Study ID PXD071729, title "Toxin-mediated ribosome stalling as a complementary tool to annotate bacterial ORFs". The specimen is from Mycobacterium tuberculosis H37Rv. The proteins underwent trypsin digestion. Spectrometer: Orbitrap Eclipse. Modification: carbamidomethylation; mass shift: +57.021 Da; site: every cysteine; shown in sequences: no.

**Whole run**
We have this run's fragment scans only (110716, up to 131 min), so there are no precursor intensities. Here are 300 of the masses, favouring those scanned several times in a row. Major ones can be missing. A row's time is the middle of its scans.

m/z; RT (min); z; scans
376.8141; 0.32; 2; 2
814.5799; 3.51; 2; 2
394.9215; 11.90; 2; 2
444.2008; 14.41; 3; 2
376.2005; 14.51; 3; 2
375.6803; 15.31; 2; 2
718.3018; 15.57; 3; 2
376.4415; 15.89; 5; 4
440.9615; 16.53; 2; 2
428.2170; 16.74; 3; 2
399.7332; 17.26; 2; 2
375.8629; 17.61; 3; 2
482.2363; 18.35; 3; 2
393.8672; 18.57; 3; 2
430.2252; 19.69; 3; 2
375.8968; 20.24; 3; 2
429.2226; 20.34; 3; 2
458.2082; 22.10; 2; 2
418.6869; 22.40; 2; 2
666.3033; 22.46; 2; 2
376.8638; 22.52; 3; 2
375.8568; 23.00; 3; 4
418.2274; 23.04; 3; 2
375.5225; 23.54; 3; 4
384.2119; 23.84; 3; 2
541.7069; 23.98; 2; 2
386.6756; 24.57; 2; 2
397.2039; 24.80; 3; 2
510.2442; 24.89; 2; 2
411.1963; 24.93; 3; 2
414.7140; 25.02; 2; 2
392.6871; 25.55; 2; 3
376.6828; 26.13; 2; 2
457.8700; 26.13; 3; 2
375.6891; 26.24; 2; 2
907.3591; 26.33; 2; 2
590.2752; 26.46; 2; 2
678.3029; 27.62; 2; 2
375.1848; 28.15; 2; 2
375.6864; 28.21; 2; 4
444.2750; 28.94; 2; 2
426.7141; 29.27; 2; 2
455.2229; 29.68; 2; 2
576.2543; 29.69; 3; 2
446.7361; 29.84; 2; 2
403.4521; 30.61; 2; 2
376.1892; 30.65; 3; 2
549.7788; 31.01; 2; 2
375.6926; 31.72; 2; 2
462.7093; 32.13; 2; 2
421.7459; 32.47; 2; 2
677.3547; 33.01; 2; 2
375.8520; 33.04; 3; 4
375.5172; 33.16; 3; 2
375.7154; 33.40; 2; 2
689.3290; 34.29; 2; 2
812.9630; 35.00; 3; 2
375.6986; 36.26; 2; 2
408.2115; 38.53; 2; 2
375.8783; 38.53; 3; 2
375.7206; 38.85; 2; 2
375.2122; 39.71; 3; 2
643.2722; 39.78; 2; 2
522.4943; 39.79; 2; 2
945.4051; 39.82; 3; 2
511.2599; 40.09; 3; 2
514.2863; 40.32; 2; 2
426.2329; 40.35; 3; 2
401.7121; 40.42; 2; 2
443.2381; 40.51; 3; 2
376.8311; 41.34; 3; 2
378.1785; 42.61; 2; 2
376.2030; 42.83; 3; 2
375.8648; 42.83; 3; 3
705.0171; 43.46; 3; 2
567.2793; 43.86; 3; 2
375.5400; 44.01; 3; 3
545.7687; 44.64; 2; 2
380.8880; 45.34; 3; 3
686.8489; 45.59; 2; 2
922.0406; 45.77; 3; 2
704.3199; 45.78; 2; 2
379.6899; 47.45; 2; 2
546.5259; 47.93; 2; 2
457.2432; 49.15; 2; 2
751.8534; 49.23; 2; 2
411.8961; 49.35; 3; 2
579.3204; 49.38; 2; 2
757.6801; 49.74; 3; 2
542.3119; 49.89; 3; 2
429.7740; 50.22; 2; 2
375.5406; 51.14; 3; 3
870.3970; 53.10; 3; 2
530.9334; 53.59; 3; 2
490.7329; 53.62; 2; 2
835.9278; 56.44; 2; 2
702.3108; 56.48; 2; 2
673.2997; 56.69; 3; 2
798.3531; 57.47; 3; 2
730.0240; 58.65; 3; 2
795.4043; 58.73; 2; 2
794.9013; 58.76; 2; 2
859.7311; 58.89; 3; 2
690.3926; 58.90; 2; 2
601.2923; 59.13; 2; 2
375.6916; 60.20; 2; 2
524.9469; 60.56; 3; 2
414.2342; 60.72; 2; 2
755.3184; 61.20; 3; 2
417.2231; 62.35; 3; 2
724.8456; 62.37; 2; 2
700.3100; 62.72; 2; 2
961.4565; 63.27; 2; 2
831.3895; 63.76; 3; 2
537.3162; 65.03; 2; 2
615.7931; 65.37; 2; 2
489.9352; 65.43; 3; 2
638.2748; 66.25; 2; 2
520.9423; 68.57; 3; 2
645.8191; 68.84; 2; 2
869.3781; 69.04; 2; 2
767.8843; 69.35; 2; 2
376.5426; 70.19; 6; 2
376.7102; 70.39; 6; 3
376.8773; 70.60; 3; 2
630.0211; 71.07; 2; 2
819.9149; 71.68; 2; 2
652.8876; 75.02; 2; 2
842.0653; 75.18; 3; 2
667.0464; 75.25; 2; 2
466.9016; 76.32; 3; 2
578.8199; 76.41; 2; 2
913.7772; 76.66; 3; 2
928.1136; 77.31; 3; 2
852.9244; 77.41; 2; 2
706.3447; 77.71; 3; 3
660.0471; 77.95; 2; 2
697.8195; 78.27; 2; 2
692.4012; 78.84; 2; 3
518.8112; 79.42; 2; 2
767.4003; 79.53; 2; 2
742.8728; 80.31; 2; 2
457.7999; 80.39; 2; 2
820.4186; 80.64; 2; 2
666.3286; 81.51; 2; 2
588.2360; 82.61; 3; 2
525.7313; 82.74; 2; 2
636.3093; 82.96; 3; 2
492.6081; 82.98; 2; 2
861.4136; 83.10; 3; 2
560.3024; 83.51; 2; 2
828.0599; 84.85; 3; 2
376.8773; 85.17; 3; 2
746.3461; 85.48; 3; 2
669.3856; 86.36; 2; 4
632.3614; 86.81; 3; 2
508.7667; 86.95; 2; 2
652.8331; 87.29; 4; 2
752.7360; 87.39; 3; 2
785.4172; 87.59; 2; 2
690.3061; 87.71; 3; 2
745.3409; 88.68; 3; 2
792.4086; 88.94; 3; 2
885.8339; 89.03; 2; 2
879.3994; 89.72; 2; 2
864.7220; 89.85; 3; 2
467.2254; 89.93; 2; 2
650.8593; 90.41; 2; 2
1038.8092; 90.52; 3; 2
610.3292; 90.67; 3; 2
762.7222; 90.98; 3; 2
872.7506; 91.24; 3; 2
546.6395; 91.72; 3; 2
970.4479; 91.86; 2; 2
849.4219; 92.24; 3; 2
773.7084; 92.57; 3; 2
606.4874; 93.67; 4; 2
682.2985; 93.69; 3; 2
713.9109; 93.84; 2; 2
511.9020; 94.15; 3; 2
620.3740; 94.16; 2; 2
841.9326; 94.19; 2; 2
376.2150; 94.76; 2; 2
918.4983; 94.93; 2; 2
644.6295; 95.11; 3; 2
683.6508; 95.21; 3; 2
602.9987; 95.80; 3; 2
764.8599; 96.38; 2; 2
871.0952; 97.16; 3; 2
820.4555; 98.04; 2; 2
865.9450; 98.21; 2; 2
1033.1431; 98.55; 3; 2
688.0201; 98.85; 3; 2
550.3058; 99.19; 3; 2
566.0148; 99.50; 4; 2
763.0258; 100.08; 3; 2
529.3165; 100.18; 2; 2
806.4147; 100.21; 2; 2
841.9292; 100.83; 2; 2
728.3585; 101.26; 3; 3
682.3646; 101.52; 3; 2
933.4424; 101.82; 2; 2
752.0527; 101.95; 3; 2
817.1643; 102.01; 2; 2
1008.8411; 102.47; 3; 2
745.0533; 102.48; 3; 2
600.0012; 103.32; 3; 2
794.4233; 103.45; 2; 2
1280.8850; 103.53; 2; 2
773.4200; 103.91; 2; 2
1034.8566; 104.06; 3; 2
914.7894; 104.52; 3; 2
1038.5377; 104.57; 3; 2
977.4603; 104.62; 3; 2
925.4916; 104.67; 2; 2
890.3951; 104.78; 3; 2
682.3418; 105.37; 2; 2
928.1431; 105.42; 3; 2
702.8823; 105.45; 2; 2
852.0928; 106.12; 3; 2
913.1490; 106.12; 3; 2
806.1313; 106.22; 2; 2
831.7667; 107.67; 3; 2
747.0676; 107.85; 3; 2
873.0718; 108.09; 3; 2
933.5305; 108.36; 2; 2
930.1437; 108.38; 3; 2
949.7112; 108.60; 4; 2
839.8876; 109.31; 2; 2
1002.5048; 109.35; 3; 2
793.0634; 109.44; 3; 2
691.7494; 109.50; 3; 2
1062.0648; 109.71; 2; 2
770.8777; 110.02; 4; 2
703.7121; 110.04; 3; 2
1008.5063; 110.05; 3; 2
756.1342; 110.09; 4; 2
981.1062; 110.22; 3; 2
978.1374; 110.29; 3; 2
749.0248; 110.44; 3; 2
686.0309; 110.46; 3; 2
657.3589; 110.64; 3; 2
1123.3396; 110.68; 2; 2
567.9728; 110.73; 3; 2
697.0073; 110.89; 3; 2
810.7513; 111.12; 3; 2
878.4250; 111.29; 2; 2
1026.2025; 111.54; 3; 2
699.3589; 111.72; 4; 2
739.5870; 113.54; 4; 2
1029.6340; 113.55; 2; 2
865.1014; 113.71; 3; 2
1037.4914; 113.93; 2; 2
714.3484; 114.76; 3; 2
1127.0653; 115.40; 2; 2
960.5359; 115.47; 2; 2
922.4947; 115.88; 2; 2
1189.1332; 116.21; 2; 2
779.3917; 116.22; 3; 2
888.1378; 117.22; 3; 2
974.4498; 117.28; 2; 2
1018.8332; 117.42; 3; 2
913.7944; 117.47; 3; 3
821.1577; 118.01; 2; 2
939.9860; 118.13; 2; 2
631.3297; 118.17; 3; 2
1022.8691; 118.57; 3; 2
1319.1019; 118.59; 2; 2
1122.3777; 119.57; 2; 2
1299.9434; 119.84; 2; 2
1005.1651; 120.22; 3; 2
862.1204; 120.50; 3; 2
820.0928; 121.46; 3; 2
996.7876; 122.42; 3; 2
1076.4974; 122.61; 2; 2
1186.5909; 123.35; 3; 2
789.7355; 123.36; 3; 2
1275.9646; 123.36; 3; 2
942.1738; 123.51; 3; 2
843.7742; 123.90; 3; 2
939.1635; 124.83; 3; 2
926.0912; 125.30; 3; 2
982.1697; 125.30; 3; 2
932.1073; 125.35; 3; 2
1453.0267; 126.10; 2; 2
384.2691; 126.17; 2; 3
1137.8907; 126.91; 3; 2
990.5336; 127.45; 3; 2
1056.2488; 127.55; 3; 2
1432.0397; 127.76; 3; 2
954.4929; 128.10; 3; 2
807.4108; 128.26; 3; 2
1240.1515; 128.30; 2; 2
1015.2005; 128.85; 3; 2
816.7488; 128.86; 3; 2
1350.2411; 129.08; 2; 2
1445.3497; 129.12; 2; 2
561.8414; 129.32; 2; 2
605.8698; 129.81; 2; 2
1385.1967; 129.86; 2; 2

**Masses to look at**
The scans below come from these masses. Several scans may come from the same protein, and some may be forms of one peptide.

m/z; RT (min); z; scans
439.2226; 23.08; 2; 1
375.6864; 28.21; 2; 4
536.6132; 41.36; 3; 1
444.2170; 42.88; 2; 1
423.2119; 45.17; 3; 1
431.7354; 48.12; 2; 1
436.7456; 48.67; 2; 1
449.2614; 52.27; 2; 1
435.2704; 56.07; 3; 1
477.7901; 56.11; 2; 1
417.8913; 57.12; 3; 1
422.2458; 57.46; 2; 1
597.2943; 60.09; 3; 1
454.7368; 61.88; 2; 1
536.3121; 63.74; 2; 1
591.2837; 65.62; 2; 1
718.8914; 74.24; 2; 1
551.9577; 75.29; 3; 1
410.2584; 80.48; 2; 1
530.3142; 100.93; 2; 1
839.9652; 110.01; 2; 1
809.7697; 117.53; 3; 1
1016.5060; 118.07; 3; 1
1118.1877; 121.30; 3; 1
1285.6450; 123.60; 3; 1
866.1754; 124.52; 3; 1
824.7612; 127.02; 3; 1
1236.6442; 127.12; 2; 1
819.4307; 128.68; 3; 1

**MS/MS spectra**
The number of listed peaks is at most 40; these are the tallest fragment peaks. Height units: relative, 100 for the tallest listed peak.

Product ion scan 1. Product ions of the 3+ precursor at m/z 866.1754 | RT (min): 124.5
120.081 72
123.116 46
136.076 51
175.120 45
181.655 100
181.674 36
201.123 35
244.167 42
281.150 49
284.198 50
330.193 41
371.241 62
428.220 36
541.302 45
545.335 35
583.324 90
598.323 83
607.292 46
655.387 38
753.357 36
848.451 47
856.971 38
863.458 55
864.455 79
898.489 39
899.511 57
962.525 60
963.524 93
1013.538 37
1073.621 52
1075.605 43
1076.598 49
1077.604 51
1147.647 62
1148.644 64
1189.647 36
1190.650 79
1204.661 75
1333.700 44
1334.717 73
Shortlist: no confident match

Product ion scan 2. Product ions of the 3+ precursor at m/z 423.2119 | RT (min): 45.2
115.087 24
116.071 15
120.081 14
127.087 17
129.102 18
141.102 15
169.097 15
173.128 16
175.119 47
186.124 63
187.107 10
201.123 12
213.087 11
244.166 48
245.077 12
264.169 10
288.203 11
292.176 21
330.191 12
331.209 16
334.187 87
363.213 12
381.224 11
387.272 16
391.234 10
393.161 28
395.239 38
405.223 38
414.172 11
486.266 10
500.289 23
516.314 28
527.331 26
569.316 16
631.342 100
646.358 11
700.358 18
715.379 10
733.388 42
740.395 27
Shortlist:
  AGNPDIMTGVHR (confidence 90%)
Source protein: Urease subunit alpha (ureC, P9WFF1)
Marked peaks: [(175.119, "y1"), (700.358, "y6"), (569.316, "y5")]

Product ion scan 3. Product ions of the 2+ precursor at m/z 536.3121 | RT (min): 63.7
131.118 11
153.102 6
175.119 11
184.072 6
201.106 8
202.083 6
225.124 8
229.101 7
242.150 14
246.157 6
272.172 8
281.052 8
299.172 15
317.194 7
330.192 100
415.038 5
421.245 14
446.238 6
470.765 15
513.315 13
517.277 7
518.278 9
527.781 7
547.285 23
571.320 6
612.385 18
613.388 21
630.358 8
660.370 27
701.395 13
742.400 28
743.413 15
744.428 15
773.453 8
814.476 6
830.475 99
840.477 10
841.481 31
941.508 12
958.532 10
Shortlist:
  IQGLLTEAAR (confidence 99%)
Source protein: NAD-specific glutamate dehydrogenase (gdh, O53203)
Marked peaks: [(830.475, "y8"), (660.370, "y6"), (547.285, "y5"), (299.172, "b3"), (470.765, "y9-H2O++"), (242.150, "b2"), (941.508, "y9-NH3"), (175.119, "y1"), (958.532, "y9"), (773.453, "y7"), (225.124, "b2-NH3"), (317.194, "y3"), (246.157, "y2"), (446.238, "y4")]

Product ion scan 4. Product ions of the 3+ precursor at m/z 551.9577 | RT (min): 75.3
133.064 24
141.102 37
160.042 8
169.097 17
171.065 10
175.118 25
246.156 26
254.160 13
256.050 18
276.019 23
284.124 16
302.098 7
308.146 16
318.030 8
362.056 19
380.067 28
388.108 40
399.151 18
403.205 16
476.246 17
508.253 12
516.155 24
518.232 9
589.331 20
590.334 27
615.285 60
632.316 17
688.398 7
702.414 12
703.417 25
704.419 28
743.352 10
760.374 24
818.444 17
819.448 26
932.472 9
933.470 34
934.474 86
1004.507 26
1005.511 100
Shortlist:
  VAAQQLLDTVPDNGGR (confidence 90%)
Source protein: Oxidative stress regulator AosR (aosR, P9WM25)
Marked peaks: [(615.285, "y6"), (175.118, "y1"), (403.205, "y4"), (308.146, "y6++"), (518.232, "y5")]

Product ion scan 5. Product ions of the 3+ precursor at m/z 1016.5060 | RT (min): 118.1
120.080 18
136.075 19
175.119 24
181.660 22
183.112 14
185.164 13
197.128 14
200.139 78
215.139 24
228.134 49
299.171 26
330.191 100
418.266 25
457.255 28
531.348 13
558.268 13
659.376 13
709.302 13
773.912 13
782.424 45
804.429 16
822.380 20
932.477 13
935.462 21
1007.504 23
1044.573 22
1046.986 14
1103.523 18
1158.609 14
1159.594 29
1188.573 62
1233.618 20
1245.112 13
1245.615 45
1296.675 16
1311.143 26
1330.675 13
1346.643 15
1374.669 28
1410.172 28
Shortlist:
  NLAGAMIGLLDDRDSSSPSDELEEITGIK picked at isotope +1 (confidence 90%)
Source protein: Oxidative stress regulator AosR (aosR, P9WM25)
Marked peaks: [(200.139, "a2"), (1188.573, "y22++"), (228.134, "b2"), (1245.615, "y23++ iso1"), (1374.669, "y26++"), (1410.172, "y27++"), (299.171, "b3"), (418.266, "y4"), (1233.618, "y11"), (1103.523, "y20++"), (1046.986, "y19++"), (1330.675, "y12"), (558.268, "b6"), (531.348, "y5"), (1245.112, "y23++")]

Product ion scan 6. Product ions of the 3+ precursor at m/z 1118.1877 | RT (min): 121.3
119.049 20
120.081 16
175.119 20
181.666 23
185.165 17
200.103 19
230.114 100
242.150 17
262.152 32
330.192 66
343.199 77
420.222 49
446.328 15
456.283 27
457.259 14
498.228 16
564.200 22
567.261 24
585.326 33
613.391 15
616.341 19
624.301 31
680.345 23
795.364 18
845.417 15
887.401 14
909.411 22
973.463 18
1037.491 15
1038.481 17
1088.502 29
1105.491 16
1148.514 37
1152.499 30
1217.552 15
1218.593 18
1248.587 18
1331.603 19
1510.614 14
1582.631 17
Shortlist:
  TQLLESMTDEVAQLVLADNEDQNDLM[Oxidation]GTSR (confidence 90%)
Source protein: NAD-specific glutamate dehydrogenase (gdh, O53203)
Marked peaks: [(230.114, "b2"), (343.199, "b3"), (420.222, "y4"), (1148.514, "b10"), (585.326, "b5"), (262.152, "y2"), (1152.499, "y10"), (1088.502, "y10-CH4SO"), (456.283, "b4"), (567.261, "y5"), (680.345, "y6"), (909.411, "y8"), (175.119, "y1"), (616.341, "y6-CH4SO"), (200.103, "AQ internal"), (795.364, "y7"), (242.150, "QL internal"), (845.417, "y8-CH4SO"), (1510.614, "y13")]

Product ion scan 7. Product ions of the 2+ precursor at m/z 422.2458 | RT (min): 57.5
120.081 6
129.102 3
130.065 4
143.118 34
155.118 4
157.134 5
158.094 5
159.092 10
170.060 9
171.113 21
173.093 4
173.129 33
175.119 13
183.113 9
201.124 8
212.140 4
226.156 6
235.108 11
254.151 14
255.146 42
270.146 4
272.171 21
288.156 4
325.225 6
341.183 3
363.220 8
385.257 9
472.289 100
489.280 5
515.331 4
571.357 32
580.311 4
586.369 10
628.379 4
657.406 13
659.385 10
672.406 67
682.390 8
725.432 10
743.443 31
Shortlist:
  WAAQIVR (confidence 90%)
Source protein: Conserved protein (Rv0332, O07256)
Marked peaks: [(657.406, "y6"), (175.119, "y1"), (586.369, "y5"), (159.092, "W immonium"), (158.094, "y1-NH3"), (515.331, "y4")]
Likely interfering peptide: VATVSLPR, 2+, precursor 421.76. Ions: b2 171.113, y2 272.171, y3 385.257, y4 472.289, y5 571.357, y6 672.406, y7 743.443

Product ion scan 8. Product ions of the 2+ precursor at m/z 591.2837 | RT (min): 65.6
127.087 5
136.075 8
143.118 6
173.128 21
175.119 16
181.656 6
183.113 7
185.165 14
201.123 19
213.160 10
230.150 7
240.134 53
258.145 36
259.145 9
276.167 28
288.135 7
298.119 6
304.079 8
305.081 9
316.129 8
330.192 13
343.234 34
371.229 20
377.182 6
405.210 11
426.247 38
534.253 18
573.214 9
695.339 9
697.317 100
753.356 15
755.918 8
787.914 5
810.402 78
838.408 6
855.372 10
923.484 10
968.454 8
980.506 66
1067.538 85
Shortlist:
  EWLPDDPPGR (confidence 90%)
Source protein: Exopolyphosphatase 1 (ppx1, P9WHV5)
Marked peaks: [(426.247, "y4"), (175.119, "y1"), (753.356, "y7"), (316.129, "b2"), (288.135, "a2"), (298.119, "b2-H2O"), (377.182, "y7++")]

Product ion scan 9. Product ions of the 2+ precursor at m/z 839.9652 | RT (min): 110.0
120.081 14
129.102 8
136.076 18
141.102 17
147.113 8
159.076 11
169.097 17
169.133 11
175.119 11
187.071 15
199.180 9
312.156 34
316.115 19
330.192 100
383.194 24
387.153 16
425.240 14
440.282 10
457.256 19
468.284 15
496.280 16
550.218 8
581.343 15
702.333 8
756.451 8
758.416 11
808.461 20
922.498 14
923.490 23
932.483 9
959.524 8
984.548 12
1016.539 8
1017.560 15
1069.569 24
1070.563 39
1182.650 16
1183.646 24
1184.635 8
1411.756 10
Shortlist:
  APVDLLFNGGIGTYIK picked at isotope +1 (confidence 90%)
Source protein: NAD-specific glutamate dehydrogenase (gdh, O53203)
Marked peaks: [(312.156, "PVD internal"), (383.194, "b4"), (1183.646, "y11 iso1"), (1069.569, "y10"), (808.461, "y8"), (136.076, "Y immonium"), (141.102, "a2"), (169.097, "b2"), (496.280, "b5"), (1182.650, "y11"), (468.284, "a5"), (922.498, "y9"), (425.240, "PVDL internal"), (120.081, "F immonium"), (129.102, "y1-H2O"), (147.113, "y1")]

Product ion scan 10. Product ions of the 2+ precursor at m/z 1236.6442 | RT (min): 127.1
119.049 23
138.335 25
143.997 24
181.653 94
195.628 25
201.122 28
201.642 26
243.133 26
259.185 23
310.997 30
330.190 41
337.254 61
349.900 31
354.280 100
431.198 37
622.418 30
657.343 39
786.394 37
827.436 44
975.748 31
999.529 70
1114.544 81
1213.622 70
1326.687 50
Shortlist:
  EIVTTM[Oxidation]LINDLVDTAGITYAFR (confidence 90%)
Source protein: NAD-specific glutamate dehydrogenase (gdh, O53203)
Marked peaks: [(1114.544, "y10"), (1213.622, "y11"), (999.529, "y9"), (1326.687, "y12"), (827.436, "y7"), (657.343, "y5"), (786.394, "b7-H2O"), (243.133, "b2")]

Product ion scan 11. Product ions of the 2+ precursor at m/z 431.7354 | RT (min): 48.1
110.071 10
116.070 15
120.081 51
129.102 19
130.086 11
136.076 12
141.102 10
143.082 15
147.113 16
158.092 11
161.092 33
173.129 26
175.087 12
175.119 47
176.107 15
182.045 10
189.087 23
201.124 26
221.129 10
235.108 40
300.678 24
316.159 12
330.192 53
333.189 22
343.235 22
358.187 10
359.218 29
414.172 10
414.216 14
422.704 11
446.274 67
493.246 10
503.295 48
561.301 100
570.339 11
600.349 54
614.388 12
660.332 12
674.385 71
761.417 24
Shortlist:
  TSLDLTGR (confidence 99%)
Source protein: Probable short-chain type dehydrogenase/reductase (fabG5, I6YEB6)
Marked peaks: [(561.301, "y5"), (674.385, "y6"), (446.274, "y4"), (175.119, "y1"), (161.092, "a2"), (761.417, "y7"), (189.087, "b2"), (333.189, "y3"), (316.159, "y3-NH3"), (158.092, "y1-NH3")]

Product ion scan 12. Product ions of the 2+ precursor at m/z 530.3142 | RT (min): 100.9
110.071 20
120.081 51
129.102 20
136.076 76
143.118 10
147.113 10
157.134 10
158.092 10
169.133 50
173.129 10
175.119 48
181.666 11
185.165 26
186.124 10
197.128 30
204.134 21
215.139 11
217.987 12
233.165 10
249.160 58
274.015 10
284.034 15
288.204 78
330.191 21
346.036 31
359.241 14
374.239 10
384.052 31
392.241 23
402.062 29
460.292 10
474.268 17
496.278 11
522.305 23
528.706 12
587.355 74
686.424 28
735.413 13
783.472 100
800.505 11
Shortlist:
  YLPVLADLR (confidence 99%)
Source protein: Probable phosphoglycerate mutase (Phosphoglyceromutase) (Phosphoglycerate phosphomutase) (Rv3837c, P96241)
Marked peaks: [(783.472, "y7"), (288.204, "y2"), (136.076, "Y immonium"), (587.355, "y5"), (249.160, "a2"), (169.133, "PV-CO internal"), (175.119, "y1"), (197.128, "PV internal"), (686.424, "y6"), (392.241, "y7++"), (474.268, "y4"), (496.278, "PVLAD internal"), (158.092, "y1-NH3")]

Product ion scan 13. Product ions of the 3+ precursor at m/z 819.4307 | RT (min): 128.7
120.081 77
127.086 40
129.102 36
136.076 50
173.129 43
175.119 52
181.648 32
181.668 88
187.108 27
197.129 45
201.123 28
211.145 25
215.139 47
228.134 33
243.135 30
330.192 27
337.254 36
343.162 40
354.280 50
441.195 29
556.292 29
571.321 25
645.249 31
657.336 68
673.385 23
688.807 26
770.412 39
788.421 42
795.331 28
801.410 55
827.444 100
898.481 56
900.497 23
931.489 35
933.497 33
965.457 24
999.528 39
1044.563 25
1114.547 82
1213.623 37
Relative to scan 10, the neutral mass is about 16.00 Da lighter. Shared peaks include scan 10's b2, y5, y7, y9, y10 and y11.
Shortlist:
  EIVTTMLINDLVDTAGITYAFR (confidence 99%)
Source protein: NAD-specific glutamate dehydrogenase (gdh, O53203)
Marked peaks: [(827.444, "y7"), (1114.547, "y10"), (120.081, "F immonium"), (657.336, "y5"), (898.481, "y8"), (175.119, "y1"), (136.076, "Y immonium"), (215.139, "a2"), (173.129, "VT-CO internal"), (788.421, "b7"), (343.162, "IND internal"), (999.528, "y9"), (1213.623, "y11"), (228.134, "IN internal"), (243.135, "b2"), (556.292, "y4"), (201.123, "VT internal")]

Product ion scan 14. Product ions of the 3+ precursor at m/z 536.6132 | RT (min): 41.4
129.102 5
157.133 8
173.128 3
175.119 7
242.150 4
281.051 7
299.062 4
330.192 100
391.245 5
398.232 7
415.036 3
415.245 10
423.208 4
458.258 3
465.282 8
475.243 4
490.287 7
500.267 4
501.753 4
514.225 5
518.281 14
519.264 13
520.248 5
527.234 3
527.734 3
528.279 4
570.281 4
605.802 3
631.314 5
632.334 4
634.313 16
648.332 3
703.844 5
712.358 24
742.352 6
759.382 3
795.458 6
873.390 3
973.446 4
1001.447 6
Shortlist:
  ALGVGAHAVDEDAARR (confidence 90%)
Source protein: Probable short-chain type dehydrogenase/reductase (fabG5, I6YEB6)
Marked peaks: [(712.358, "y14++"), (634.313, "y12++"), (157.133, "a2"), (175.119, "y1"), (703.844, "y14-NH3++"), (475.243, "y14+++"), (242.150, "b3"), (570.281, "y10++"), (501.753, "y9++"), (605.802, "y11++")]

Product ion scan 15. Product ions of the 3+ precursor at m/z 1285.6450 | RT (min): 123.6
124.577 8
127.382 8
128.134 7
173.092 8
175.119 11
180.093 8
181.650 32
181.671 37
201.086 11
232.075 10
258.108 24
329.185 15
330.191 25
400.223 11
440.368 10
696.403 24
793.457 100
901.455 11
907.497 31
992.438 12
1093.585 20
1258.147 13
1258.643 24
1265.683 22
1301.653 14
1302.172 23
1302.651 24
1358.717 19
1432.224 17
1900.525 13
Shortlist:
  AEGVACYQLFISGLLDVTDNVDHATASVNPPPEVVR picked at isotope +1 (confidence 90%)
Source protein: NAD-specific glutamate dehydrogenase (gdh, O53203)
Marked peaks: [(793.457, "y7"), (907.497, "y8"), (696.403, "y6"), (258.108, "b3"), (1258.643, "y24++ iso1"), (1265.683, "y12"), (1093.585, "y10"), (1301.653, "y25++"), (1258.147, "y24++"), (992.438, "b9"), (201.086, "b2"), (901.455, "y17++"), (175.119, "y1"), (232.075, "AC internal"), (173.092, "a2")]

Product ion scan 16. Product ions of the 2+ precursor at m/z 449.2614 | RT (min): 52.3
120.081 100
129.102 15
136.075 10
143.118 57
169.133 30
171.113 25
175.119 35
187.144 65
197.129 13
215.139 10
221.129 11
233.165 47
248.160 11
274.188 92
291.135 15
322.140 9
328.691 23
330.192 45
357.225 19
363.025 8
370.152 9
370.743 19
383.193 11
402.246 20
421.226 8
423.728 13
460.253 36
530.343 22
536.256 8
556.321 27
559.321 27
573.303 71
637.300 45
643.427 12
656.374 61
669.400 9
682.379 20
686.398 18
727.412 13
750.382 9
Shortlist:
  GLAPVADVR (confidence 99%)
Source protein: Urease subunit alpha (ureC, P9WFF1)
Marked peaks: [(274.188, "y2"), (656.374, "y6"), (143.118, "a2"), (460.253, "y4"), (175.119, "y1"), (559.321, "y5"), (171.113, "b2"), (328.691, "y6++"), (727.412, "y7"), (383.193, "PVAD internal")]

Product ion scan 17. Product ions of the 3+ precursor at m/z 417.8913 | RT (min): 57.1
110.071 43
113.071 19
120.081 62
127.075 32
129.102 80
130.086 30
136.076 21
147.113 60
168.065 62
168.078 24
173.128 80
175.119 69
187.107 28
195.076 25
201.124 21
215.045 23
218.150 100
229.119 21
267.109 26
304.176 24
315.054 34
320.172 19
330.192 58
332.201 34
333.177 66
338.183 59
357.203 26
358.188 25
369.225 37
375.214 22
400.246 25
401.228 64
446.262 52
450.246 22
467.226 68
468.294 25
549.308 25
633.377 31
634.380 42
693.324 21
Shortlist:
  SLHEPEIIDAK (confidence 99%)
Source protein: Oxidative stress regulator AosR (aosR, P9WM25)
Marked peaks: [(218.150, "y2"), (129.102, "y1-H2O"), (173.128, "a2"), (467.226, "b4"), (333.177, "y3"), (147.113, "y1"), (338.183, "b3"), (446.262, "y4"), (110.071, "H immonium"), (130.086, "y1-NH3"), (201.124, "b2"), (693.324, "b6"), (320.172, "b3-H2O")]

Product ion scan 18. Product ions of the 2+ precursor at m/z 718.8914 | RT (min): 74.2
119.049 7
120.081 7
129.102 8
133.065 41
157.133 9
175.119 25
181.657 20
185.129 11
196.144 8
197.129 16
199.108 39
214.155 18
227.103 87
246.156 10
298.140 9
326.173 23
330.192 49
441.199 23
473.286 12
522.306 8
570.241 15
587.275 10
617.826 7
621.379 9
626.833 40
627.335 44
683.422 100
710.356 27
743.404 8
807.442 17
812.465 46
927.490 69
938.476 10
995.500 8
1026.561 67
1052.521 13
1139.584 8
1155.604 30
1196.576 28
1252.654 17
Shortlist:
  IAPEVDEPLGAVAR (confidence 99%)
Source protein: Conserved protein (Rv1571, O06619)
Marked peaks: [(683.422, "y7"), (227.103, "PE internal"), (927.490, "y9"), (1026.561, "y10"), (812.465, "y8"), (627.335, "y12++ iso1"), (626.833, "y12++"), (199.108, "PE-CO internal"), (1155.604, "y11"), (175.119, "y1"), (441.199, "PEVD internal"), (326.173, "PEV internal"), (1252.654, "y12"), (570.241, "PEVDE internal"), (473.286, "y5"), (185.129, "b2"), (246.156, "y2"), (157.133, "a2"), (298.140, "APE internal"), (617.826, "y12-H2O++")]

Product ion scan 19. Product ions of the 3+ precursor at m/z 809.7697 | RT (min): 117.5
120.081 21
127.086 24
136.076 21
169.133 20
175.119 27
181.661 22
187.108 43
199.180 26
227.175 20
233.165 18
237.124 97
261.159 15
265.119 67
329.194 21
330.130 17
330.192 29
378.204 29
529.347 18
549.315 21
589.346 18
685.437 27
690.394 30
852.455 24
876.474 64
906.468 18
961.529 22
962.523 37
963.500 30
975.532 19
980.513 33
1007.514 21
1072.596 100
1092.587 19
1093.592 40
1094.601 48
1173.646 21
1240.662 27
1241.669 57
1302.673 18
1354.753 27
Shortlist:
  LLVDAVEQTGVETPVWTFLGPR (confidence 90%)
Source protein: Conserved protein (Rv0332, O07256)
Marked peaks: [(1072.596, "y9"), (876.474, "y7"), (690.394, "y6"), (175.119, "y1"), (199.180, "a2"), (120.081, "F immonium"), (329.194, "y3"), (1173.646, "y10"), (227.175, "b2"), (589.346, "y5"), (1302.673, "y11")]

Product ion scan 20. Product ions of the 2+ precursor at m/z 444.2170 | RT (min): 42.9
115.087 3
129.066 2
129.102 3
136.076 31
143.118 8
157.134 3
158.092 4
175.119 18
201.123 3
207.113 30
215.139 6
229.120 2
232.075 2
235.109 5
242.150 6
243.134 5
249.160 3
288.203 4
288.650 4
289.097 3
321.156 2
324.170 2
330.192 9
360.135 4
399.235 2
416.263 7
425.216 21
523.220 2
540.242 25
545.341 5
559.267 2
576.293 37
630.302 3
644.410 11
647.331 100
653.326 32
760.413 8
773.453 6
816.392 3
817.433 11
Shortlist:
  AYIDSYR (confidence 99%)
Source protein: NAD-specific glutamate dehydrogenase (gdh, O53203)
Marked peaks: [(653.326, "y5"), (136.076, "Y immonium"), (207.113, "a2"), (540.242, "y4"), (425.216, "y3"), (175.119, "y1"), (235.109, "b2"), (158.092, "y1-NH3"), (816.392, "y6"), (321.156, "y2-NH3"), (523.220, "y4-NH3")]
Likely interfering peptide: AGIACQLR, 2+, precursor 444.74. Ions: b2 129.066, b3 242.150, y2 288.203, y3 416.263, y4 576.293, y5 647.331, y6 760.413, y7 817.433

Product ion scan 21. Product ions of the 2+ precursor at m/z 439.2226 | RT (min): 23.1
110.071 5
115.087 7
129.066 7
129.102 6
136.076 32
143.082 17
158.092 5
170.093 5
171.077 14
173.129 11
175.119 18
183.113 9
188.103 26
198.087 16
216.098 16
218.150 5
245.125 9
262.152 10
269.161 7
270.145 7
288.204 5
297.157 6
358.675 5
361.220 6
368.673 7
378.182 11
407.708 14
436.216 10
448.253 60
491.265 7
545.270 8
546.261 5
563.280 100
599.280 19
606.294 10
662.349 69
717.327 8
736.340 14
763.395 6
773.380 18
Shortlist:
  AATAATESR (confidence 70%)
Source protein: Uncharacterized protein (ERS027646_03976, A0A655AJZ4), if the peptide is right
Marked peaks: [(563.280, "y5"), (175.119, "y1"), (143.082, "b2"), (262.152, "y2"), (245.125, "y2-NH3"), (545.270, "y5-H2O"), (115.087, "a2"), (297.157, "b4-H2O"), (158.092, "y1-NH3"), (546.261, "y5-NH3")]

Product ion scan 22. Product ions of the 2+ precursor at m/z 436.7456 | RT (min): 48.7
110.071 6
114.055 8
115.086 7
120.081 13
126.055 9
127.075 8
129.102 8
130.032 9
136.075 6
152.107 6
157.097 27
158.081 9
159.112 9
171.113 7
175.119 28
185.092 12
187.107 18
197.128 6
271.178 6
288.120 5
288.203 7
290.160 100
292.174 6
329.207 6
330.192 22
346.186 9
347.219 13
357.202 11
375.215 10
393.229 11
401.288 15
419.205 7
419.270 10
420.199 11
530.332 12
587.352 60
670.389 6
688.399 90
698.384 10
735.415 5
Shortlist:
  SPTGELLR (confidence 99%)
Source protein: NAD-specific glutamate dehydrogenase (gdh, O53203)
Marked peaks: [(688.399, "y6"), (587.352, "y5"), (175.119, "y1"), (157.097, "a2"), (401.288, "y3"), (185.092, "b2"), (530.332, "y4"), (393.229, "y7++"), (288.203, "y2"), (670.389, "y6-H2O"), (271.178, "y2-NH3"), (288.120, "TGE internal")]

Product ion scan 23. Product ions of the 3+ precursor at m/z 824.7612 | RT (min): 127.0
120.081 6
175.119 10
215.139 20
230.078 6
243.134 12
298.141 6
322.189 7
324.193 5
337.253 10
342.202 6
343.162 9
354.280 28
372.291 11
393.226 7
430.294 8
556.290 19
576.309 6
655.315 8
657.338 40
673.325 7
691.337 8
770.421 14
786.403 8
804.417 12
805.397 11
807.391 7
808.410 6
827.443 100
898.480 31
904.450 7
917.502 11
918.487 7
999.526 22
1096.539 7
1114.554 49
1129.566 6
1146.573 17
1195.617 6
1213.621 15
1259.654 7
Same neutral mass as scan 10, at another charge and at about the same time. Shared peaks include that scan's b2, y5, y7, y9, y10 and y11.
Shortlist:
  EIVTTM[Oxidation]LINDLVDTAGITYAFR (confidence 99%)
Source protein: NAD-specific glutamate dehydrogenase (gdh, O53203)
Marked peaks: [(827.443, "y7"), (1114.554, "y10"), (657.338, "y5"), (898.480, "y8"), (999.526, "y9"), (215.139, "a2"), (556.290, "y4"), (1146.573, "b10"), (1213.621, "y11"), (770.421, "y6"), (243.134, "b2"), (804.417, "b7"), (917.502, "b8"), (175.119, "y1"), (343.162, "IND internal"), (691.337, "b6"), (786.403, "b7-H2O"), (1096.539, "y10-H2O"), (322.189, "y2"), (1259.654, "b11"), (673.325, "b6-H2O"), (393.226, "y3"), (230.078, "ND internal"), (342.202, "b3"), (120.081, "F immonium"), (1195.617, "y11-H2O"), (324.193, "b3-H2O")]

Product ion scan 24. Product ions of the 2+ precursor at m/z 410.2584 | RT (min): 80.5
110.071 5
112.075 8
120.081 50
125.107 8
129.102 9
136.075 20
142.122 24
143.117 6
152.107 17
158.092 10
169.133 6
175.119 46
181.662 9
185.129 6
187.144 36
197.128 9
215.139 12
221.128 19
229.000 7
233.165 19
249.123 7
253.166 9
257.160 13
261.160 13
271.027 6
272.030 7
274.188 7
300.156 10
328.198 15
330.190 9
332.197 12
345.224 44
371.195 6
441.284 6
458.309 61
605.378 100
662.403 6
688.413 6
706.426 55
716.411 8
Shortlist:
  LTFLAVR (confidence 99%)
Source protein: Exopolyphosphatase 1 (ppx1, P9WHV5)
Marked peaks: [(605.378, "y5"), (458.309, "y4"), (706.426, "y6"), (120.081, "F immonium"), (175.119, "y1"), (345.224, "y3"), (187.144, "a2"), (221.128, "TF-CO internal"), (233.165, "FL-CO internal"), (328.198, "y3-NH3"), (257.160, "y2-NH3"), (261.160, "FL internal"), (332.197, "FLA internal"), (215.139, "b2"), (158.092, "y1-NH3"), (197.128, "b2-H2O"), (274.188, "y2"), (249.123, "TF internal"), (185.129, "LA internal"), (688.413, "y6-H2O"), (441.284, "y4-NH3")]

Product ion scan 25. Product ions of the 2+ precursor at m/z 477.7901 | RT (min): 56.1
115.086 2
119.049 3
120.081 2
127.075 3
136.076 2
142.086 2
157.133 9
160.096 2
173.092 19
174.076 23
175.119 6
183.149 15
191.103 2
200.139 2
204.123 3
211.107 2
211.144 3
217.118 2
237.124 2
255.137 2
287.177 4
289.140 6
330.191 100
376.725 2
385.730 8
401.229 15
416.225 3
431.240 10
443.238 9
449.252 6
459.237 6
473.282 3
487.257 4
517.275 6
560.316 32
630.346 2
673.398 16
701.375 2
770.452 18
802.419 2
Shortlist:
  AIPLSAQVR (confidence 99%)
Source protein: NAD-specific glutamate dehydrogenase (gdh, O53203)
Marked peaks: [(560.316, "y5"), (770.452, "y7"), (673.398, "y6"), (157.133, "a2"), (385.730, "y7++"), (175.119, "y1"), (473.282, "y4"), (376.725, "y7-H2O++")]
Likely interfering peptide: RQPFTATITGSPR, 3+, precursor 477.93. Ions: y4 416.225, y5 517.275, b6 701.375, b7 802.419

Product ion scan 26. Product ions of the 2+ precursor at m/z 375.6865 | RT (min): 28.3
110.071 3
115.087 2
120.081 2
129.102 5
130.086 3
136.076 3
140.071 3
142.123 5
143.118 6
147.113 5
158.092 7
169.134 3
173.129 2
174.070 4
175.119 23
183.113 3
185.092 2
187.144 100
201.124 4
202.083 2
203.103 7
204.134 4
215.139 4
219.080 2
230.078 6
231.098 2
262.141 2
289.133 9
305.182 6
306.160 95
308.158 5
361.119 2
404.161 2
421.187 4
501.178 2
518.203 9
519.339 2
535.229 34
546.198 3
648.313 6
Shortlist:
  TGSPTMR picked at isotope +1 (confidence 90%)
Source protein: Uncharacterized protein (ERS007657_04582, A0A654U8G2)
Marked peaks: [(306.160, "y2"), (175.119, "y1"), (289.133, "y2-NH3"), (158.092, "y1-NH3"), (648.313, "y6")]

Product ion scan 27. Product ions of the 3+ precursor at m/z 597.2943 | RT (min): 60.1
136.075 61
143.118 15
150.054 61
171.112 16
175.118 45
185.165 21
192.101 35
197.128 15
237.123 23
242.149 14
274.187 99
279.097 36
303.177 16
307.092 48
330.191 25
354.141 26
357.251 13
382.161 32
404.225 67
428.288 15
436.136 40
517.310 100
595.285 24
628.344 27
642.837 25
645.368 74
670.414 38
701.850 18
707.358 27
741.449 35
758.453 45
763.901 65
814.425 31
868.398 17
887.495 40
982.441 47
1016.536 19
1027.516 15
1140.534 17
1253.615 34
Shortlist:
  ETGVELQALRGEDESR picked at isotope +1 (confidence 50%)
Source protein: Exopolyphosphatase 1 (ppx1, P9WHV5), if the peptide is right
Marked peaks: [(175.118, "y1"), (701.850, "y12++")]

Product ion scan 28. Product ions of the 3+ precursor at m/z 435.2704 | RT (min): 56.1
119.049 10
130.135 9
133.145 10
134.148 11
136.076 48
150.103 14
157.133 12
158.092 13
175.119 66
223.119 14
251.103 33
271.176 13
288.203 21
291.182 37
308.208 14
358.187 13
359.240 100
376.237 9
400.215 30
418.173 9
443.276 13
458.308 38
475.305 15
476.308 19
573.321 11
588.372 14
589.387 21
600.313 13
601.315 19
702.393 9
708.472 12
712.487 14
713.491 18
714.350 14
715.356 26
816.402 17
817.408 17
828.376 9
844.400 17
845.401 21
Shortlist:
  RPALLAHSVAIR (confidence 90%)
Source protein: Probable phosphoglycerate mutase (Phosphoglyceromutase) (Phosphoglycerate phosphomutase) (Rv3837c, P96241)
Marked peaks: [(359.240, "y3"), (175.119, "y1"), (458.308, "y4"), (288.203, "y2"), (271.176, "y2-NH3"), (158.092, "y1-NH3")]

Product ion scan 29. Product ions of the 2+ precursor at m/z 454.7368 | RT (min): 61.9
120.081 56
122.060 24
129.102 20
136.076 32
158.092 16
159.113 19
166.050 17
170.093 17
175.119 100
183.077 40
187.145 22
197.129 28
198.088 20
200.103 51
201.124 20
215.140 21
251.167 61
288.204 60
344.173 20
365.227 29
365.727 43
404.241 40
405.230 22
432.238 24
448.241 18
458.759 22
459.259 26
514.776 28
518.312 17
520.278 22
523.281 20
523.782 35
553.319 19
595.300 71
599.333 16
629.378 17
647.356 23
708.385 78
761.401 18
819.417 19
Shortlist:
  FNELVMR (confidence 99%)
Source protein: NAD-specific glutamate dehydrogenase (gdh, O53203)
Marked peaks: [(175.119, "y1"), (120.081, "F immonium"), (647.356, "y5"), (405.230, "y3"), (761.401, "y6"), (518.312, "y4"), (158.092, "y1-NH3")]

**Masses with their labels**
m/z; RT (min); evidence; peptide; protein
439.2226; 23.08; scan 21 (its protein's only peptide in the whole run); AATAATESR (uncertain); Uncharacterized protein (A0A655AJZ4), if the peptide is right (rests on one peptide)
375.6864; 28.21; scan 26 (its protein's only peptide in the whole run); TGSPTMR picked at isotope +1; Uncharacterized protein (A0A654U8G2) (rests on one peptide)
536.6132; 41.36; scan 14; ALGVGAHAVDEDAARR; fabG5
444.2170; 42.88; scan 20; AYIDSYR; gdh
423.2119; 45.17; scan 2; AGNPDIMTGVHR; ureC
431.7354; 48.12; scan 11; TSLDLTGR; fabG5
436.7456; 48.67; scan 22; SPTGELLR; gdh
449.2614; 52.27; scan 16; GLAPVADVR; ureC
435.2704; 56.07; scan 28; RPALLAHSVAIR; Probable phosphoglycerate mutase (Phosphoglyceromutase) (Phosphoglycerate phosphomutase) (P96241)
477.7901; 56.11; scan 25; AIPLSAQVR; gdh
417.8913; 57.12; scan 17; SLHEPEIIDAK; aosR
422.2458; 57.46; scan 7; WAAQIVR; Conserved protein (O07256)
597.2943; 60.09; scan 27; ETGVELQALRGEDESR picked at isotope +1 (uncertain); ppx1, if the peptide is right
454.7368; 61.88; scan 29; FNELVMR; gdh
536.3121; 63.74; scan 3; IQGLLTEAAR; gdh
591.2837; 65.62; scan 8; EWLPDDPPGR; ppx1
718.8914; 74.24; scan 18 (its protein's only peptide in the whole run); IAPEVDEPLGAVAR; Conserved protein (O06619) (rests on one peptide)
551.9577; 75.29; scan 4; VAAQQLLDTVPDNGGR; aosR
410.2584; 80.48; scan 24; LTFLAVR; ppx1
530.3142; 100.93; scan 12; YLPVLADLR; Probable phosphoglycerate mutase (Phosphoglyceromutase) (Phosphoglycerate phosphomutase) (P96241)
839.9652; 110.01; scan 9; APVDLLFNGGIGTYIK picked at isotope +1; gdh
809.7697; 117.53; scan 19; LLVDAVEQTGVETPVWTFLGPR; Conserved protein (O07256)
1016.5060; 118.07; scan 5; NLAGAMIGLLDDRDSSSPSDELEEITGIK picked at isotope +1; aosR
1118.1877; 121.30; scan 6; TQLLESMTDEVAQLVLADNEDQNDLM[Oxidation]GTSR; gdh
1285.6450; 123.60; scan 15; AEGVACYQLFISGLLDVTDNVDHATASVNPPPEVVR picked at isotope +1; gdh
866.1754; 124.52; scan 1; unlabelled; -
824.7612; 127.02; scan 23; EIVTTM[Oxidation]LINDLVDTAGITYAFR; gdh
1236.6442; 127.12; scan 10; EIVTTM[Oxidation]LINDLVDTAGITYAFR; gdh
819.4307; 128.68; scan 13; EIVTTMLINDLVDTAGITYAFR; gdh

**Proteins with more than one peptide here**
- Scans 2 and 16: 2 peptides of Urease subunit alpha (ureC, P9WFF1). These scans cover residues 104-115 and 520-528 of its 577 residues.
- Scans 3, 6, 9, 10, 13, 15, 20, 22, 23, 25 and 29: 9 peptides of NAD-specific glutamate dehydrogenase (gdh, O53203). These scans cover residues 30-36, 134-141, 479-488, 646-652, 869-904, 1063-1071, 1099-1114, 1205-1234 and 1339-1360 of its 1624 residues.
- Scans 4, 5 and 17: 3 peptides of Oxidative stress regulator AosR (aosR, P9WM25). These scans cover residues 51-79, 124-134 and 136-151 of its 218 residues.
- Scans 7 and 19: 2 peptides of Conserved protein (Rv0332, O07256). These scans cover residues 58-64 and 98-119 of its 261 residues.
- Scans 8 and 24: 2 peptides of Exopolyphosphatase 1 (ppx1, P9WHV5). These scans cover residues 115-121 and 167-176 of its 344 residues. Scan 27 may belong here too.
- Scans 11 and 14: 2 peptides of Probable short-chain type dehydrogenase/reductase (fabG5, I6YEB6). These scans cover residues 2-9 and 56-71 of its 260 residues.
- Scans 12 and 28: 2 peptides of Probable phosphoglycerate mutase (Phosphoglyceromutase) (Phosphoglycerate phosphomutase) (Rv3837c, P96241). These scans cover residues 48-59 and 130-138 of its 232 residues.